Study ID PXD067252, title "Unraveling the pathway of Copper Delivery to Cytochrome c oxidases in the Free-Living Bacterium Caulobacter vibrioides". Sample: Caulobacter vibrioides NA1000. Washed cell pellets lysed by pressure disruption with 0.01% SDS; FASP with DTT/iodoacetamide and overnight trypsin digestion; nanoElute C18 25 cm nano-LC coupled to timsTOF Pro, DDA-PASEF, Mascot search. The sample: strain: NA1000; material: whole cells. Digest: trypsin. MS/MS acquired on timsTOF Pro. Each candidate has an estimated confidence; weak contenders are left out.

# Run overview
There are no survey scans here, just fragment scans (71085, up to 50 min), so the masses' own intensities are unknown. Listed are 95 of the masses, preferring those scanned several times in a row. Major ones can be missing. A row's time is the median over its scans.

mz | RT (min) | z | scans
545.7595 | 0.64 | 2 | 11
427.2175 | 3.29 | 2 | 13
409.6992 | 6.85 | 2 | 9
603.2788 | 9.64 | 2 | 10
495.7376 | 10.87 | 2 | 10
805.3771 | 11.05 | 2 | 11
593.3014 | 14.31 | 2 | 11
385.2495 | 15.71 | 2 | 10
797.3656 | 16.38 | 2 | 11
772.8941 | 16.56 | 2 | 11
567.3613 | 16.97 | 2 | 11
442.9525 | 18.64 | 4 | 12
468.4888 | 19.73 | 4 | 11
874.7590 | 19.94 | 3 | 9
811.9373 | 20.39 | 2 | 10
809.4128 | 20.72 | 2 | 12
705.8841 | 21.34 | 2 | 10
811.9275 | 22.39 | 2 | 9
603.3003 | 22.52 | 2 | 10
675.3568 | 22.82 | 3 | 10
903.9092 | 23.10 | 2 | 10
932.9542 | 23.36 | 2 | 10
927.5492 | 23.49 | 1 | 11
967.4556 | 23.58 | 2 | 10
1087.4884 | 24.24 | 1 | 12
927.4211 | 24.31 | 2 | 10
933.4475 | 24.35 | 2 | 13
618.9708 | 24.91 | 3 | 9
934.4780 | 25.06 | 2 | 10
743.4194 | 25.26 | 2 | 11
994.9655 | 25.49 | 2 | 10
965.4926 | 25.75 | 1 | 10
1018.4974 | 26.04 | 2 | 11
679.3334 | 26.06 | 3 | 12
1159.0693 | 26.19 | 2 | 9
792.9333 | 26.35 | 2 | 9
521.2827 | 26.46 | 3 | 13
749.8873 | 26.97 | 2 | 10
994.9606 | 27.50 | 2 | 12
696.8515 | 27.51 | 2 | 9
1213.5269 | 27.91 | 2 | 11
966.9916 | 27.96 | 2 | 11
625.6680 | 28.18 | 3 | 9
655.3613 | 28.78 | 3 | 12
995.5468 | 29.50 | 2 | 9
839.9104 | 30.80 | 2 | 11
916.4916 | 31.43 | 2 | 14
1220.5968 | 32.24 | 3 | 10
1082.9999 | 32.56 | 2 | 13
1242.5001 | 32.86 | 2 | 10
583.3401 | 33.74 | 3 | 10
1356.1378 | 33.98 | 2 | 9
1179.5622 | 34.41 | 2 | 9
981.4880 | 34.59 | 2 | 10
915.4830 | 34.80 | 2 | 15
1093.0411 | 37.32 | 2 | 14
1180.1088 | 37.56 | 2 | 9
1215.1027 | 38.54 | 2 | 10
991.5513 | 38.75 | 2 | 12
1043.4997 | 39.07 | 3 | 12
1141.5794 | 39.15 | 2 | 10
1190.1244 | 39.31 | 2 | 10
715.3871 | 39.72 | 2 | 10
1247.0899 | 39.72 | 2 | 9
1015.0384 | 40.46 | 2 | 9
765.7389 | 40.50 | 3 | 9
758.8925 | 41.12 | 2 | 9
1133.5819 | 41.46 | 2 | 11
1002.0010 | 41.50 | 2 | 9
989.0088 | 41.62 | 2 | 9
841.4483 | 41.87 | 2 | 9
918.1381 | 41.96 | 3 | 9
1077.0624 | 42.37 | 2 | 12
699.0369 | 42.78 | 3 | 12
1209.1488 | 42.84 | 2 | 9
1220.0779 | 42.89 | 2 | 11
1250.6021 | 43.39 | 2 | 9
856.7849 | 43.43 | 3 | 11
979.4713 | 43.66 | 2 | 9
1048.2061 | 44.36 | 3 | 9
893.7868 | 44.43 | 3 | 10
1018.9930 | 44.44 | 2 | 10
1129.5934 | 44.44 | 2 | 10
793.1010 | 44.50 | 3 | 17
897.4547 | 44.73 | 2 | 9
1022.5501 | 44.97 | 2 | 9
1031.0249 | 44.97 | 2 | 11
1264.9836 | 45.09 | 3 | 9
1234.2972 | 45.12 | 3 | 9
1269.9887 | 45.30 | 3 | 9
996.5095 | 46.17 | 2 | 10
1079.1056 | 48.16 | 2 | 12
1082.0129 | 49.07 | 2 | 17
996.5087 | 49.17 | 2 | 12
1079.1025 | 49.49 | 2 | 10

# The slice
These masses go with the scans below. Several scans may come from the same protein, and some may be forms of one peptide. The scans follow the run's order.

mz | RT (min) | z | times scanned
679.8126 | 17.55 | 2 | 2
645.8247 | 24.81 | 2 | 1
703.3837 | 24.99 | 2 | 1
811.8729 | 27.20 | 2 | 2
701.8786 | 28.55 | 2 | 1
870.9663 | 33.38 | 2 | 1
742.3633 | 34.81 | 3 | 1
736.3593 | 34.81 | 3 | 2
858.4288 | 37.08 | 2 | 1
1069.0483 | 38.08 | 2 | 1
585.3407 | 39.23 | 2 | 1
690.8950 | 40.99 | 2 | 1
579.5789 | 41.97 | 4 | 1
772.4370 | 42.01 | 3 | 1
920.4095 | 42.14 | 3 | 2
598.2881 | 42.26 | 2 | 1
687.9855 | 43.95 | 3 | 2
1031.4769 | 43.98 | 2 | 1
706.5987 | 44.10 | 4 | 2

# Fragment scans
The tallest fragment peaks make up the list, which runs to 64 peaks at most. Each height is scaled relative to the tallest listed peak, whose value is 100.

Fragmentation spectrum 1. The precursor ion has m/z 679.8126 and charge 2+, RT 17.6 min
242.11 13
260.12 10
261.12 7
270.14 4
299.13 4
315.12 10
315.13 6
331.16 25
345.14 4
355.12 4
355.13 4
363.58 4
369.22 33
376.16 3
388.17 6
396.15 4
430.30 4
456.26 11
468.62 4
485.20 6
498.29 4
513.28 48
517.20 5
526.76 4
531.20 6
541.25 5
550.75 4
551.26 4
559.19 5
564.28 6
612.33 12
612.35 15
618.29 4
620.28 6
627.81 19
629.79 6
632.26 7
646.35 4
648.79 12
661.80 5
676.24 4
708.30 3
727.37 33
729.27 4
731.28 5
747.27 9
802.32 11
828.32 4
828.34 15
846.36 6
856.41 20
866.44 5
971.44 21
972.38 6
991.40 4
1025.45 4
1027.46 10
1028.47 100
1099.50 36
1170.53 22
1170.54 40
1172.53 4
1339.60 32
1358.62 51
Putative peptide: TSAAGDEDVGSPPR
How sure: high
Peaks accounted for:
| m/z | ion |
|---|---|
| 369.22 | y3 |
| 456.26 | y4 |
| 513.28 | y5 |
| 612.35 | y6 |
| 727.37 | y7 |
| 856.41 | y8 |
| 971.44 | y9 |
| 1028.47 | y10 |
| 1099.50 | y11 |
| 1170.54 | y12 |
| 260.12 | b3 |
| 331.16 | b4 |
| 632.26 | b7 |
| 747.27 | b8 |
| 846.36 | b9 |
| 541.25 | y11-H2O 2+ |
| 620.28 | y13-H2O 2+ |
| 242.11 | b3-H2O |
| 485.20 | b6-H2O |
| 729.27 | b8-H2O |
| 828.34 | b9-H2O |
| 972.38 | b11-H2O |
| 1358.62 | prec |
| 315.13 | AAGD internal |

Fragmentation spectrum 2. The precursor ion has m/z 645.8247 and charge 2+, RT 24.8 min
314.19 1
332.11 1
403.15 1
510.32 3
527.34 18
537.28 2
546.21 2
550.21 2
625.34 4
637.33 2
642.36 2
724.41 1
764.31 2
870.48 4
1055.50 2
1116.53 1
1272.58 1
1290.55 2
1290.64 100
Putative peptide: AFSDEVDPVRR
How sure: high
Peaks accounted for:
| m/z | ion |
|---|---|
| 527.34 | y4 |
| 642.36 | y5 |
| 870.48 | y7 |
| 550.21 | b5 |
| 764.31 | b7 |
| 1116.53 | b10 |
| 314.19 | y2-NH3 |
| 510.32 | y4-NH3 |
| 625.34 | y5-NH3 |
| 724.41 | y6-NH3 |
| 1055.50 | y9-NH3 |
| 1290.64 | prec |
| 332.11 | SDE internal |

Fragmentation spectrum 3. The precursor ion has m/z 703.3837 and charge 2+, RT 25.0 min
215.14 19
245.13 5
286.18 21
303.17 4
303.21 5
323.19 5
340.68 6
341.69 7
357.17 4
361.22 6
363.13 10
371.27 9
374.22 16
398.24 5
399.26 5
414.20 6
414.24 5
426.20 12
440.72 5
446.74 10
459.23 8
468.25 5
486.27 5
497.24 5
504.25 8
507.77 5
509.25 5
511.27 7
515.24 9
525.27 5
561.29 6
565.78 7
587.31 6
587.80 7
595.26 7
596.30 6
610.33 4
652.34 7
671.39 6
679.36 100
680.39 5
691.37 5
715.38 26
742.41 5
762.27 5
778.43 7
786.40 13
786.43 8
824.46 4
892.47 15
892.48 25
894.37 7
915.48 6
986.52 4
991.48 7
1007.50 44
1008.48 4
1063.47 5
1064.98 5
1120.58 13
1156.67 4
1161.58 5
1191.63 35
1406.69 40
Putative peptide: TIALDGGVPAHAQR
How sure: high
Peaks accounted for:
| m/z | ion |
|---|---|
| 303.17 | y2 |
| 374.22 | y3 |
| 511.27 | y4 |
| 679.36 | y6 |
| 778.43 | y7 |
| 892.48 | y9 |
| 446.74 | y9 2+ |
| 1007.50 | y10 |
| 504.25 | y10 2+ |
| 1120.58 | y11 |
| 1191.63 | y12 |
| 215.14 | b2 |
| 286.18 | b3 |
| 399.26 | b4 |
| 824.46 | b9 |
| 587.31 | y12-H2O 2+ |
| 587.80 | y12-NH3 2+ |
| 610.33 | b7-H2O |
| 507.77 | b11-H2O 2+ |
| 371.27 | a4 |

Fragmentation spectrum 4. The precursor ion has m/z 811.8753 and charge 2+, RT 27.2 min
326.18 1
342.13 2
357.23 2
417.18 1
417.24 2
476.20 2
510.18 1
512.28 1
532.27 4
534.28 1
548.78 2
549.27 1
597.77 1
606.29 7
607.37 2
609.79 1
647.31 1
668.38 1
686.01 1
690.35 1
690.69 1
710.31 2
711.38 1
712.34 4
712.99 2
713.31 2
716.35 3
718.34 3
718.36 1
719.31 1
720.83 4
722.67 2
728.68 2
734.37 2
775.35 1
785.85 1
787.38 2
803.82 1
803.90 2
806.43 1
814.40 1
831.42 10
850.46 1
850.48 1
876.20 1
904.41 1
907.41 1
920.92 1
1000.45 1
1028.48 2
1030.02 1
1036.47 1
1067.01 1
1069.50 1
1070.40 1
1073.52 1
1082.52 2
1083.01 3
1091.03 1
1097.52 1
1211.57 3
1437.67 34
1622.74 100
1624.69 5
Putative peptide: GQPEN[Deamidated]GAHLADDLER
How sure: medium
Peaks accounted for:
| m/z | ion |
|---|---|
| 417.24 | y3 |
| 532.27 | y4 |
| 647.31 | y5 |
| 718.34 | y6 |
| 831.42 | y7 |
| 548.78 | y10 2+ |
| 1211.57 | y11 |
| 606.29 | y11 2+ |
| 1437.67 | y13 |
| 814.40 | y7-NH3 |
| 597.77 | y11-NH3 2+ |
| 510.18 | b5-NH3 |
| 1622.74 | prec |
| 342.13 | PEN[Deamidated] internal |

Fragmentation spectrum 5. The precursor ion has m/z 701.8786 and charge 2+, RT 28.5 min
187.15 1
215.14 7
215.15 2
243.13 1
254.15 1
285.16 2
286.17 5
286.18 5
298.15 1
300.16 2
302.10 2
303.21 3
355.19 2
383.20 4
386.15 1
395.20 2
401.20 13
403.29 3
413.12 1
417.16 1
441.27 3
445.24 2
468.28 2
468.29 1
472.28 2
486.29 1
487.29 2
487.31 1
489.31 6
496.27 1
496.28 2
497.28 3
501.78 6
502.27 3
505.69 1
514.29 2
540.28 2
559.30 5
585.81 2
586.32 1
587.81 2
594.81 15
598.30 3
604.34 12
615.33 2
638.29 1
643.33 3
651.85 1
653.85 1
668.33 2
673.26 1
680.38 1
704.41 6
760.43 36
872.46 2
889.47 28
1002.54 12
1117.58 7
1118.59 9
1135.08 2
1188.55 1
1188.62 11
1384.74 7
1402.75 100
Putative peptide: TIADLEGVDSVKR
How sure: high
Peaks accounted for:
| m/z | ion |
|---|---|
| 303.21 | y2 |
| 489.31 | y4 |
| 604.34 | y5 |
| 760.43 | y7 |
| 889.47 | y8 |
| 445.24 | y8 2+ |
| 1002.54 | y9 |
| 501.78 | y9 2+ |
| 1117.58 | y10 |
| 559.30 | y10 2+ |
| 1188.62 | y11 |
| 594.81 | y11 2+ |
| 215.14 | b2 |
| 286.17 | b3 |
| 401.20 | b4 |
| 514.29 | b5 |
| 643.33 | b6 |
| 472.28 | y4-NH3 |
| 586.32 | y5-H2O |
| 872.46 | y8-NH3 |
| 585.81 | y11-H2O 2+ |
| 383.20 | b4-H2O |
| 496.28 | b5-H2O |
| 187.15 | a2 |
| 486.29 | a5 |
| 615.33 | a6 |
| 1402.75 | prec |
| 300.16 | IAD internal |
| 1118.59 | y10 isotope |

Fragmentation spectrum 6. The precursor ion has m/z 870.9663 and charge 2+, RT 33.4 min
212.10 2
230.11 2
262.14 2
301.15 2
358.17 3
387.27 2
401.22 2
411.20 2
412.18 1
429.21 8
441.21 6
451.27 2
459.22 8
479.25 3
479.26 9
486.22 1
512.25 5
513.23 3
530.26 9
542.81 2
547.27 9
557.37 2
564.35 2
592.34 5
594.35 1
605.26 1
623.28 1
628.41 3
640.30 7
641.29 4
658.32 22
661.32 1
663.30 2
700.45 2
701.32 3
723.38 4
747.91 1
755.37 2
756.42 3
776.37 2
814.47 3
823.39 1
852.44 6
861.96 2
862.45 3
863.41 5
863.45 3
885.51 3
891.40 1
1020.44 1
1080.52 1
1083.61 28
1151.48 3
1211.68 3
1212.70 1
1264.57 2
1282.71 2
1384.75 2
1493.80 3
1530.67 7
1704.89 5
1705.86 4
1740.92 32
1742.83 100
Putative peptide: TQQTAQPTADAAGLVIR
How sure: high
Peaks accounted for:
| m/z | ion |
|---|---|
| 387.27 | y3 |
| 557.37 | y5 |
| 628.41 | y6 |
| 814.47 | y8 |
| 885.51 | y9 |
| 1083.61 | y11 |
| 1211.68 | y12 |
| 1282.71 | y13 |
| 756.42 | y15 2+ |
| 230.11 | b2 |
| 358.17 | b3 |
| 459.22 | b4 |
| 530.26 | b5 |
| 658.32 | b6 |
| 755.37 | b7 |
| 1493.80 | y15-H2O |
| 212.10 | b2-H2O |
| 441.21 | b4-H2O |
| 512.25 | b5-H2O |
| 513.23 | b5-NH3 |
| 640.30 | b6-H2O |
| 641.29 | b6-NH3 |
| 861.96 | prec-H2O 2+ |
| 862.45 | prec-NH3 2+ |
| 1740.92 | prec |
| 301.15 | QTA internal |
| 429.21 | QQTA internal |

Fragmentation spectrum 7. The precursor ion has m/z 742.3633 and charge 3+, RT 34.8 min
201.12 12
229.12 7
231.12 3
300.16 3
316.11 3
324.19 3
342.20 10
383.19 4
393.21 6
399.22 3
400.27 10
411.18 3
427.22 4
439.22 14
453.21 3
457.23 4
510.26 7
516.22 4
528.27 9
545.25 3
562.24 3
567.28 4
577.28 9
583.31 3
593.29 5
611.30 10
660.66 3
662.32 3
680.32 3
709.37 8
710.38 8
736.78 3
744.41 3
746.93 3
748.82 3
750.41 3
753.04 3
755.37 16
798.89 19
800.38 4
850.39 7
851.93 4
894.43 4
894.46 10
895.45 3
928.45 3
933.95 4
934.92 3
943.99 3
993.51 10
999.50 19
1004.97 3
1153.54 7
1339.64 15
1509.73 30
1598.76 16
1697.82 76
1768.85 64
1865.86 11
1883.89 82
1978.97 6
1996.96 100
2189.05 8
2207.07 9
Putative peptide: EVLDATSGLWC[Carbamidomethyl]VNAGHDRPK
How sure: high
Peaks accounted for:
| m/z | ion |
|---|---|
| 400.27 | y3 |
| 709.37 | y6 |
| 894.46 | y8 |
| 993.51 | y9 |
| 1153.54 | y10 |
| 577.28 | y10 2+ |
| 1339.64 | y11 |
| 1509.73 | y13 |
| 755.37 | y13 2+ |
| 798.89 | y14 2+ |
| 1697.82 | y15 |
| 1768.85 | y16 |
| 1883.89 | y17 |
| 1996.96 | y18 |
| 229.12 | b2 |
| 342.20 | b3 |
| 457.23 | b4 |
| 528.27 | b5 |
| 1865.86 | y17-H2O |
| 1978.97 | y18-H2O |
| 324.19 | b3-H2O |
| 439.22 | b4-H2O |
| 510.26 | b5-H2O |
| 611.30 | b6-H2O |
| 201.12 | a2 |

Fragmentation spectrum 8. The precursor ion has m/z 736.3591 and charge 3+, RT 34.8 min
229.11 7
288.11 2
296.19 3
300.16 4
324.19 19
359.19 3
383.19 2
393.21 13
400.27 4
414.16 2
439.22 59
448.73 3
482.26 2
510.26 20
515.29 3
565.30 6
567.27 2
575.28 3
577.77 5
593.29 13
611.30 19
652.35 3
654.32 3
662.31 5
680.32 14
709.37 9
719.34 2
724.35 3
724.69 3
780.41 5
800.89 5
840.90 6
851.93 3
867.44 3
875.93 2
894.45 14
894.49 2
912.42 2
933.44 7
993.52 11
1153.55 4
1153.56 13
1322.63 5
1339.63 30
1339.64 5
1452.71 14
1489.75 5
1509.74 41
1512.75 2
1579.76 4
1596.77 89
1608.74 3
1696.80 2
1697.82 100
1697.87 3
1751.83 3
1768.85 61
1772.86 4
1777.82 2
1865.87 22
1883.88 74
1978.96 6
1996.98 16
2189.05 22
Against scan 7, the neutral mass is about 18.01 Da lighter. Shared peaks include scan 7's b2, y3, y6, y8, y9, y10, y11 and y13. Moved by the same mass: that scan's y17 to 1865.87, y18 to 1978.96.
Putative peptide: EVLDAT[Dehydrated]SGLWC[Carbamidomethyl]VNAGHDRPK
How sure: medium
Other possibilities: EVLD[Dehydrated]ATSGLWC[Carbamidomethyl]VNAGHDRPK [very low]
Peaks accounted for under the best match:
| m/z | ion |
|---|---|
| 400.27 | y3 |
| 515.29 | y4 |
| 652.35 | y5 |
| 709.37 | y6 |
| 780.41 | y7 |
| 894.45 | y8 |
| 993.52 | y9 |
| 1153.55 | y10 |
| 1339.63 | y11 |
| 1452.71 | y12 |
| 1509.74 | y13 |
| 1596.77 | y14 |
| 875.93 | y16 2+ |
| 1865.87 | y17 |
| 933.44 | y17 2+ |
| 1978.96 | y18 |
| 229.11 | b2 |
| 611.30 | b6 |
| 324.19 | b3-H2O |
| 439.22 | b4-H2O |
| 510.26 | b5-H2O |
| 593.29 | b6-H2O |
| 680.32 | b7-H2O |
| 300.16 | LDA internal |
| 383.19 | LDAT[Dehydrated] internal |

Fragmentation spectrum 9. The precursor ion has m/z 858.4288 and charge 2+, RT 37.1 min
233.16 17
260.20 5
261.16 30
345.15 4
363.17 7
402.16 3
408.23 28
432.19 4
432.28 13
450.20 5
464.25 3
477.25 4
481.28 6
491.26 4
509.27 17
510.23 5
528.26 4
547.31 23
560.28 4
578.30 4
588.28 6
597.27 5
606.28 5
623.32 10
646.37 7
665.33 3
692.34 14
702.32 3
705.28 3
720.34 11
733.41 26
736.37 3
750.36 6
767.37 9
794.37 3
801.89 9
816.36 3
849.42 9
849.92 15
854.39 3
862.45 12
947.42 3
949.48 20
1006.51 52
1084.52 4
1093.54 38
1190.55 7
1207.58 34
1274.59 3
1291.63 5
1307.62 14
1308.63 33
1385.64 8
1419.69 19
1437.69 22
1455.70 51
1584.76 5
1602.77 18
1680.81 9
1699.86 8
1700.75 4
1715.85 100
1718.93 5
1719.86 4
Putative peptide: IFFTNSGSESVDTALK
How sure: high
Peaks accounted for:
| m/z | ion |
|---|---|
| 260.20 | y2 |
| 432.28 | y4 |
| 547.31 | y5 |
| 646.37 | y6 |
| 733.41 | y7 |
| 862.45 | y8 |
| 949.48 | y9 |
| 1006.51 | y10 |
| 1093.54 | y11 |
| 1207.58 | y12 |
| 1308.63 | y13 |
| 1455.70 | y14 |
| 1602.77 | y15 |
| 801.89 | y15 2+ |
| 261.16 | b2 |
| 408.23 | b3 |
| 509.27 | b4 |
| 623.32 | b5 |
| 767.37 | b7 |
| 1190.55 | y12-NH3 |
| 1437.69 | y14-H2O |
| 1584.76 | y15-H2O |
| 491.26 | b4-H2O |
| 606.28 | b5-NH3 |
| 692.34 | b6-H2O |
| 233.16 | a2 |
| 481.28 | a4 |
| 849.42 | prec-H2O 2+ |
| 849.92 | prec-NH3 2+ |
| 1715.85 | prec |
| 345.15 | FTN-H2O internal |
| 363.17 | FTN internal |
| 450.20 | FTNS internal |
| 510.23 | FFTN internal |

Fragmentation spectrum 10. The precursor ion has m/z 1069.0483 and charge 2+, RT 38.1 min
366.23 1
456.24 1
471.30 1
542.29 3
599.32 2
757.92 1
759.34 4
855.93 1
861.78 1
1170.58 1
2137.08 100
Putative peptide: ALEIAAAGGHNLLFC[Carbamidomethyl]GPPGSGK
How sure: low
Peaks accounted for:
| m/z | ion |
|---|---|
| 542.29 | y6 |
| 599.32 | y7 |
| 759.34 | y8 |
| 855.93 | y18 2+ |
| 2137.08 | prec |

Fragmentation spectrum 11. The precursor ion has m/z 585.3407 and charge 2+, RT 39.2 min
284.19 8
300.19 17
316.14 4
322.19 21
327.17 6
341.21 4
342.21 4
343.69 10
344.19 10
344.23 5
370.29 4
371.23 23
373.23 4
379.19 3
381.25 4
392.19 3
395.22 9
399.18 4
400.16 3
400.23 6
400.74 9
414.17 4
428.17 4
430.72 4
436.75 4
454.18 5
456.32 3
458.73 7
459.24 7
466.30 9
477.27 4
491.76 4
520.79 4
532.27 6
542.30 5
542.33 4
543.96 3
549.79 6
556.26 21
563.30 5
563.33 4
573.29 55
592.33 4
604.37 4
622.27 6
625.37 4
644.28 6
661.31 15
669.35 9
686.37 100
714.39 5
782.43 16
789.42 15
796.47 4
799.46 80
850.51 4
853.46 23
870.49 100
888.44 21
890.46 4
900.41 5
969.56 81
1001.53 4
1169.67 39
Putative peptide: SLVALINHFR
How sure: high
Peaks accounted for:
| m/z | ion |
|---|---|
| 322.19 | y2 |
| 459.24 | y3 |
| 573.29 | y4 |
| 686.37 | y5 |
| 343.69 | y5 2+ |
| 799.46 | y6 |
| 400.23 | y6 2+ |
| 870.49 | y7 |
| 969.56 | y8 |
| 300.19 | b3 |
| 371.23 | b4 |
| 556.26 | y4-NH3 |
| 669.35 | y5-NH3 |
| 782.43 | y6-NH3 |
| 853.46 | y7-NH3 |
| 466.30 | b5-H2O |
| 1169.67 | prec |
| 399.18 | NHF internal |

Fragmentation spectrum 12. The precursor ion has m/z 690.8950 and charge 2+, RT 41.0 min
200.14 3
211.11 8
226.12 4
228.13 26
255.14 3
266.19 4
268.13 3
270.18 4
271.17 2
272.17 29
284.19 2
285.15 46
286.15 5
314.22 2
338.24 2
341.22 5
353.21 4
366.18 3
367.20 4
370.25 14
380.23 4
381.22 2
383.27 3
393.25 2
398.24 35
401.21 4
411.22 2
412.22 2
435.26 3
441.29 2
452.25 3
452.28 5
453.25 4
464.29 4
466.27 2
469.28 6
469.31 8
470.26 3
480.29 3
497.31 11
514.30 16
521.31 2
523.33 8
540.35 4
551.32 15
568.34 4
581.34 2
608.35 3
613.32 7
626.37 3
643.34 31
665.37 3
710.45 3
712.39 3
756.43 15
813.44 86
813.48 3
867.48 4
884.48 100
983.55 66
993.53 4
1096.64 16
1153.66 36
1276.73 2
Putative peptide: NLGLVAGIELEPR
How sure: high
Peaks accounted for:
| m/z | ion |
|---|---|
| 272.17 | y2 |
| 401.21 | y3 |
| 514.30 | y4 |
| 643.34 | y5 |
| 756.43 | y6 |
| 813.44 | y7 |
| 884.48 | y8 |
| 983.55 | y9 |
| 1096.64 | y10 |
| 1153.66 | y11 |
| 228.13 | b2 |
| 285.15 | b3 |
| 398.24 | b4 |
| 497.31 | b5 |
| 568.34 | b6 |
| 255.14 | y2-NH3 |
| 211.11 | b2-NH3 |
| 268.13 | b3-NH3 |
| 380.23 | b4-H2O |
| 480.29 | b5-NH3 |
| 551.32 | b6-NH3 |
| 608.35 | b7-NH3 |
| 370.25 | a4 |
| 469.31 | a5 |
| 270.18 | GLV internal |
| 284.19 | LGL internal |
| 341.22 | GLVA internal |
| 383.27 | LGLV internal |

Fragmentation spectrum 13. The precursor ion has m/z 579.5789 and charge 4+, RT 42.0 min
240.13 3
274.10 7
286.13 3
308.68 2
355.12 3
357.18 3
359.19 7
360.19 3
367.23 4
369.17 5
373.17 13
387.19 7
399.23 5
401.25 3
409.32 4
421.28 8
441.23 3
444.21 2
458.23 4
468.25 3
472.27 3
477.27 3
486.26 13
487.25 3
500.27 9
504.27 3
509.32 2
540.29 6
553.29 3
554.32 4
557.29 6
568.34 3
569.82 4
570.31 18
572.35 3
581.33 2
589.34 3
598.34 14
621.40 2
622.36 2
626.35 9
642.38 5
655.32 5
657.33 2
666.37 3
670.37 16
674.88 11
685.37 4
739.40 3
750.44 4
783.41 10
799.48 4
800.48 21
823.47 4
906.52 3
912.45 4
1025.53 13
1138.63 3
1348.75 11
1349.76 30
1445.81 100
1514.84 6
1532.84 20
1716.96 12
Putative peptide: VTGDIIALSPPLILEKDHIDR
How sure: high
Peaks accounted for:
| m/z | ion |
|---|---|
| 540.29 | y4 |
| 655.32 | y5 |
| 783.41 | y6 |
| 912.45 | y7 |
| 1025.53 | y8 |
| 1138.63 | y9 |
| 569.82 | y9 2+ |
| 626.35 | y10 2+ |
| 1348.75 | y11 |
| 674.88 | y11 2+ |
| 1445.81 | y12 |
| 1532.84 | y13 |
| 823.47 | y14 2+ |
| 1716.96 | y15 |
| 373.17 | b4 |
| 486.26 | b5 |
| 670.37 | b7 |
| 504.27 | y8-H2O 2+ |
| 666.37 | y11-NH3 2+ |
| 1514.84 | y13-H2O |
| 906.52 | y16-H2O 2+ |
| 240.13 | b3-H2O |
| 468.25 | b5-H2O |
| 581.33 | b6-H2O |
| 642.38 | a7 |
| 387.19 | TGDI internal |
| 421.28 | PPLI internal |

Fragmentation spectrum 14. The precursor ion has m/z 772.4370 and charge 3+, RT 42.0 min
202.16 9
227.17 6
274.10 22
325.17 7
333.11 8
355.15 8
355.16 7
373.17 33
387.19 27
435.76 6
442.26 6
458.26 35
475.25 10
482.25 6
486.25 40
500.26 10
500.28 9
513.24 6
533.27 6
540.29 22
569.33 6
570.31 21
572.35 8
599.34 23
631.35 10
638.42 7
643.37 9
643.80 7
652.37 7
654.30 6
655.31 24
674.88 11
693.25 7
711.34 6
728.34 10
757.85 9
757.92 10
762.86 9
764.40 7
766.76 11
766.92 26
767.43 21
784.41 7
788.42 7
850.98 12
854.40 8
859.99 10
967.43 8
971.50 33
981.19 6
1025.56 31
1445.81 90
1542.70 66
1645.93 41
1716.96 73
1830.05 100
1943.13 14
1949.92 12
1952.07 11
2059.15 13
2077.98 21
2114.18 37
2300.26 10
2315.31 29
Same neutral mass as scan 13, at another charge and at about the same time. The peaks in common include that scan's b4, b5, y4, y5, y11 2+, y12 and y15.
Putative peptide: VTGDIIALSPPLILEKDHIDR
How sure: fairly high
Peaks accounted for:
| m/z | ion |
|---|---|
| 540.29 | y4 |
| 655.31 | y5 |
| 674.88 | y11 2+ |
| 1445.81 | y12 |
| 766.92 | y13 2+ |
| 1645.93 | y14 |
| 1716.96 | y15 |
| 1830.05 | y16 |
| 1943.13 | y17 |
| 373.17 | b4 |
| 486.25 | b5 |
| 599.34 | b6 |
| 757.92 | y13-H2O 2+ |
| 355.16 | b4-H2O |
| 652.37 | b7-H2O |
| 766.76 | prec-NH3 3+ |
| 274.10 | TGD internal |
| 387.19 | TGDI internal |

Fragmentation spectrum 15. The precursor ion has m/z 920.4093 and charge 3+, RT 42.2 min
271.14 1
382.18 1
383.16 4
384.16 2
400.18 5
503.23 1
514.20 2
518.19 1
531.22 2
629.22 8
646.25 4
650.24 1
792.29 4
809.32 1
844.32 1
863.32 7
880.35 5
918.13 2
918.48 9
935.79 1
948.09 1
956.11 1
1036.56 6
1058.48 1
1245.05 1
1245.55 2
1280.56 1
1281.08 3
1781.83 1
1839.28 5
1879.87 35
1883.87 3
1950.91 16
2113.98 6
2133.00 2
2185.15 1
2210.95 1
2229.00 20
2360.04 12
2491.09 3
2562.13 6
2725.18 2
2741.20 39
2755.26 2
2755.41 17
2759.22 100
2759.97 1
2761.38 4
Putative peptide: QAAEMDYAPC[Carbamidomethyl]FNMGHPLAFQFASR
How sure: fairly high
Peaks accounted for:
| m/z | ion |
|---|---|
| 1036.56 | y9 |
| 1879.87 | y16 |
| 1950.91 | y17 |
| 2113.98 | y18 |
| 2229.00 | y19 |
| 2360.04 | y20 |
| 1245.05 | y21 2+ |
| 1280.56 | y22 2+ |
| 271.14 | b3 |
| 400.18 | b4 |
| 531.22 | b5 |
| 646.25 | b6 |
| 809.32 | b7 |
| 880.35 | b8 |
| 382.18 | b4-H2O |
| 383.16 | b4-NH3 |
| 514.20 | b5-NH3 |
| 629.22 | b6-NH3 |
| 792.29 | b7-NH3 |
| 863.32 | b8-NH3 |
| 503.23 | a5 |
| 2759.22 | prec |
| 650.24 | PC[Carbamidomethyl]FNM internal |
| 1245.55 | y21 2+ isotope |

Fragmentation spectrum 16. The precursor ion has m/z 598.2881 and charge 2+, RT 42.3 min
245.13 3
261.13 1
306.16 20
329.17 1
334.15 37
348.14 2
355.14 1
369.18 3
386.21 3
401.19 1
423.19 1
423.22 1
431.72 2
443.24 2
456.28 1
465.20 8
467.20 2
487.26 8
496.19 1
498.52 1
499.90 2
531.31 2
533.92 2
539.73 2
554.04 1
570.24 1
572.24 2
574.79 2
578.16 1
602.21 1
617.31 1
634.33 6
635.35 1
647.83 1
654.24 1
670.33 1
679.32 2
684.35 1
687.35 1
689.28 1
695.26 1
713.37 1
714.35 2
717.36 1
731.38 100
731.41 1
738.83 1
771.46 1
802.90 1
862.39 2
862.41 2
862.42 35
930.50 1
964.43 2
Putative peptide: FWMPFTPNR
How sure: high
Peaks accounted for:
| m/z | ion |
|---|---|
| 386.21 | y3 |
| 487.26 | y4 |
| 634.33 | y5 |
| 731.38 | y6 |
| 862.42 | y7 |
| 431.72 | y7 2+ |
| 334.15 | b2 |
| 465.20 | b3 |
| 369.18 | y3-NH3 |
| 617.31 | y5-NH3 |
| 713.37 | y6-H2O |
| 714.35 | y6-NH3 |
| 306.16 | a2 |
| 245.13 | PF internal |

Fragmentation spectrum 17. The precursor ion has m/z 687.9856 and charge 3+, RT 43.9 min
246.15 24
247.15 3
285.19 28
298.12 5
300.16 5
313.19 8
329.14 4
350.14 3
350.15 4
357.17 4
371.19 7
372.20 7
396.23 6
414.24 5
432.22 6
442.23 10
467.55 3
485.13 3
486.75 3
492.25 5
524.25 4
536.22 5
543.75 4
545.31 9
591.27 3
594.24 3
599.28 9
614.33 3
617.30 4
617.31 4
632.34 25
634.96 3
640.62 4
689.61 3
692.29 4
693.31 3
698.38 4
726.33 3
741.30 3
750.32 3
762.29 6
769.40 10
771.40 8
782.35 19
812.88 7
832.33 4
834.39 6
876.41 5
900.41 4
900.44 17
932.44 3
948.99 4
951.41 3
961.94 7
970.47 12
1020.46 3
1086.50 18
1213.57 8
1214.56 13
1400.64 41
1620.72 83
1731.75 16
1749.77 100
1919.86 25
Putative peptide: AAGLEGYWQDAMHSLADAR
How sure: high
Peaks accounted for:
| m/z | ion |
|---|---|
| 246.15 | y2 |
| 432.22 | y4 |
| 545.31 | y5 |
| 632.34 | y6 |
| 769.40 | y7 |
| 900.44 | y8 |
| 1086.50 | y10 |
| 543.75 | y10 2+ |
| 1214.56 | y11 |
| 1400.64 | y12 |
| 782.35 | y13 2+ |
| 1620.72 | y14 |
| 1749.77 | y15 |
| 1919.86 | y17 |
| 640.62 | y17 3+ |
| 313.19 | b4 |
| 442.23 | b5 |
| 614.33 | y6-H2O |
| 599.28 | y11-NH3 2+ |
| 1731.75 | y15-H2O |
| 750.32 | b14-H2O 2+ |
| 285.19 | a4 |
| 414.24 | a5 |
| 300.16 | GLE internal |
| 350.14 | EGY internal |
| 350.15 | YW internal |
| 371.19 | AGLE internal |

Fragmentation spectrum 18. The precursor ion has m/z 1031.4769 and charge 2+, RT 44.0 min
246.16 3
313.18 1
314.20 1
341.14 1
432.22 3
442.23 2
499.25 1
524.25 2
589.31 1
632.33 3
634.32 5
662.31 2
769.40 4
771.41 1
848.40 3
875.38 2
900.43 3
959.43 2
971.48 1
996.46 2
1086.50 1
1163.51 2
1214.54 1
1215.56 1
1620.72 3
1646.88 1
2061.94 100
Same neutral mass as scan 17, at another charge and at about the same time. The peaks in common include scan 17's y2, y4, y6, y7, y8, y10, y11 and y14.
Putative peptide: AAGLEGYWQDAMHSLADAR
How sure: high
Peaks accounted for:
| m/z | ion |
|---|---|
| 246.16 | y2 |
| 432.22 | y4 |
| 632.33 | y6 |
| 769.40 | y7 |
| 900.43 | y8 |
| 971.48 | y9 |
| 1086.50 | y10 |
| 1214.54 | y11 |
| 1620.72 | y14 |
| 875.38 | y15 2+ |
| 313.18 | b4 |
| 442.23 | b5 |
| 499.25 | b6 |
| 662.31 | b7 |
| 848.40 | b8 |
| 959.43 | b9-NH3 |
| 634.32 | a7 |
| 2061.94 | prec |

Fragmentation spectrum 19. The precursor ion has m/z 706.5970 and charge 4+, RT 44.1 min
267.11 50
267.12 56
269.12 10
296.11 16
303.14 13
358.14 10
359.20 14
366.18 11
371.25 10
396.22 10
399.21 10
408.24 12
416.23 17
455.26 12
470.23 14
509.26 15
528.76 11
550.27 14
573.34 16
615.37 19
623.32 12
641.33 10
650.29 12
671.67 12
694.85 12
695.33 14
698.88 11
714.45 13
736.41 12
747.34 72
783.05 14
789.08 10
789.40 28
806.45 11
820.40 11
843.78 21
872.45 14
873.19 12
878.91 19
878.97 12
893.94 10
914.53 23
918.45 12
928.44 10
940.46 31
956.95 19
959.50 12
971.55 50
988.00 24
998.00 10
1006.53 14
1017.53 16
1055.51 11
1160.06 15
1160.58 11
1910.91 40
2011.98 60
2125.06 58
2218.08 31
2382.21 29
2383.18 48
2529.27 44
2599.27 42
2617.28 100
Putative peptide: MYFGSLLTGVDHLPHTHGLPGNTC[Carbamidomethyl]AK
How sure: fairly high
Peaks accounted for:
| m/z | ion |
|---|---|
| 650.29 | y6 |
| 747.34 | y7 |
| 695.33 | y13 2+ |
| 820.40 | y15 2+ |
| 1910.91 | y18 |
| 2011.98 | y19 |
| 2125.06 | y20 |
| 2382.21 | y23 |
| 2529.27 | y24 |
| 918.45 | y17-H2O 2+ |
| 998.00 | y19-NH3 2+ |
| 267.12 | a2 |
| 269.12 | PGN internal |

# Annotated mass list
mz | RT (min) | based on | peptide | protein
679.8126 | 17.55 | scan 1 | TSAAGDEDVGSPPR | chlI
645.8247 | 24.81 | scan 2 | AFSDEVDPVRR | chlI
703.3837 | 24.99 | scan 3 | TIALDGGVPAHAQR | Phosphoglycerate mutase family (A0A0H3C4V1)
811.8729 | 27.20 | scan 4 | GQPEN[Deamidated]GAHLADDLER (uncertain) | aptA, if the peptide is right
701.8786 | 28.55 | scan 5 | TIADLEGVDSVKR | chlI
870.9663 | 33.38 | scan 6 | TQQTAQPTADAAGLVIR | Phosphoglycerate mutase family (A0A0H3C4V1)
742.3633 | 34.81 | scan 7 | EVLDATSGLWC[Carbamidomethyl]VNAGHDRPK | aptA
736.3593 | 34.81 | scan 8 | EVLDAT[Dehydrated]SGLWC[Carbamidomethyl]VNAGHDRPK (site uncertain) | aptA
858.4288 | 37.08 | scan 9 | IFFTNSGSESVDTALK | aptA
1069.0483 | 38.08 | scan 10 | ALEIAAAGGHNLLFC[Carbamidomethyl]GPPGSGK (uncertain) | chlI, if the peptide is right
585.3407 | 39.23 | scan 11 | SLVALINHFR | chlI
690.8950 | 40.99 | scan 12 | NLGLVAGIELEPR | aptA
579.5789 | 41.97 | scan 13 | VTGDIIALSPPLILEKDHIDR | aptA
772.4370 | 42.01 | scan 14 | VTGDIIALSPPLILEKDHIDR | aptA
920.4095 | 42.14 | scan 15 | QAAEMDYAPC[Carbamidomethyl]FNMGHPLAFQFASR | aptA
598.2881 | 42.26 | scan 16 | FWMPFTPNR | aptA
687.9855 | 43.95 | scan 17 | AAGLEGYWQDAMHSLADAR | aptA
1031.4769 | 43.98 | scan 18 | AAGLEGYWQDAMHSLADAR | aptA
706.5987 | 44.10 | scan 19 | MYFGSLLTGVDHLPHTHGLPGNTC[Carbamidomethyl]AK | aptA

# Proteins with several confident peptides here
- Scans 1, 2, 5 and 11: 4 peptides of Uncharacterized protein YifB (chlI, A0A0H3C2V3). These scans cover residues 158-167, 476-488, 500-513 and 521-531 of its 535 residues. Scan 10 may belong here too.
- Scans 3 and 6: 2 peptides of Phosphoglycerate mutase family (CCNA_00509, A0A0H3C4V1). These scans cover residues 74-104 of its 177 residues.
- Scans 7, 8, 9, 12, 13, 14, 15, 16, 17, 18 and 19: 8 peptides of Omega-aminotransferase (aptA, Q9A3Q9). These scans cover residues 12-20, 44-63, 71-94, 106-121, 163-188, 345-363, 370-382 and 406-426 of its 439 residues. Scan 4 may belong here too.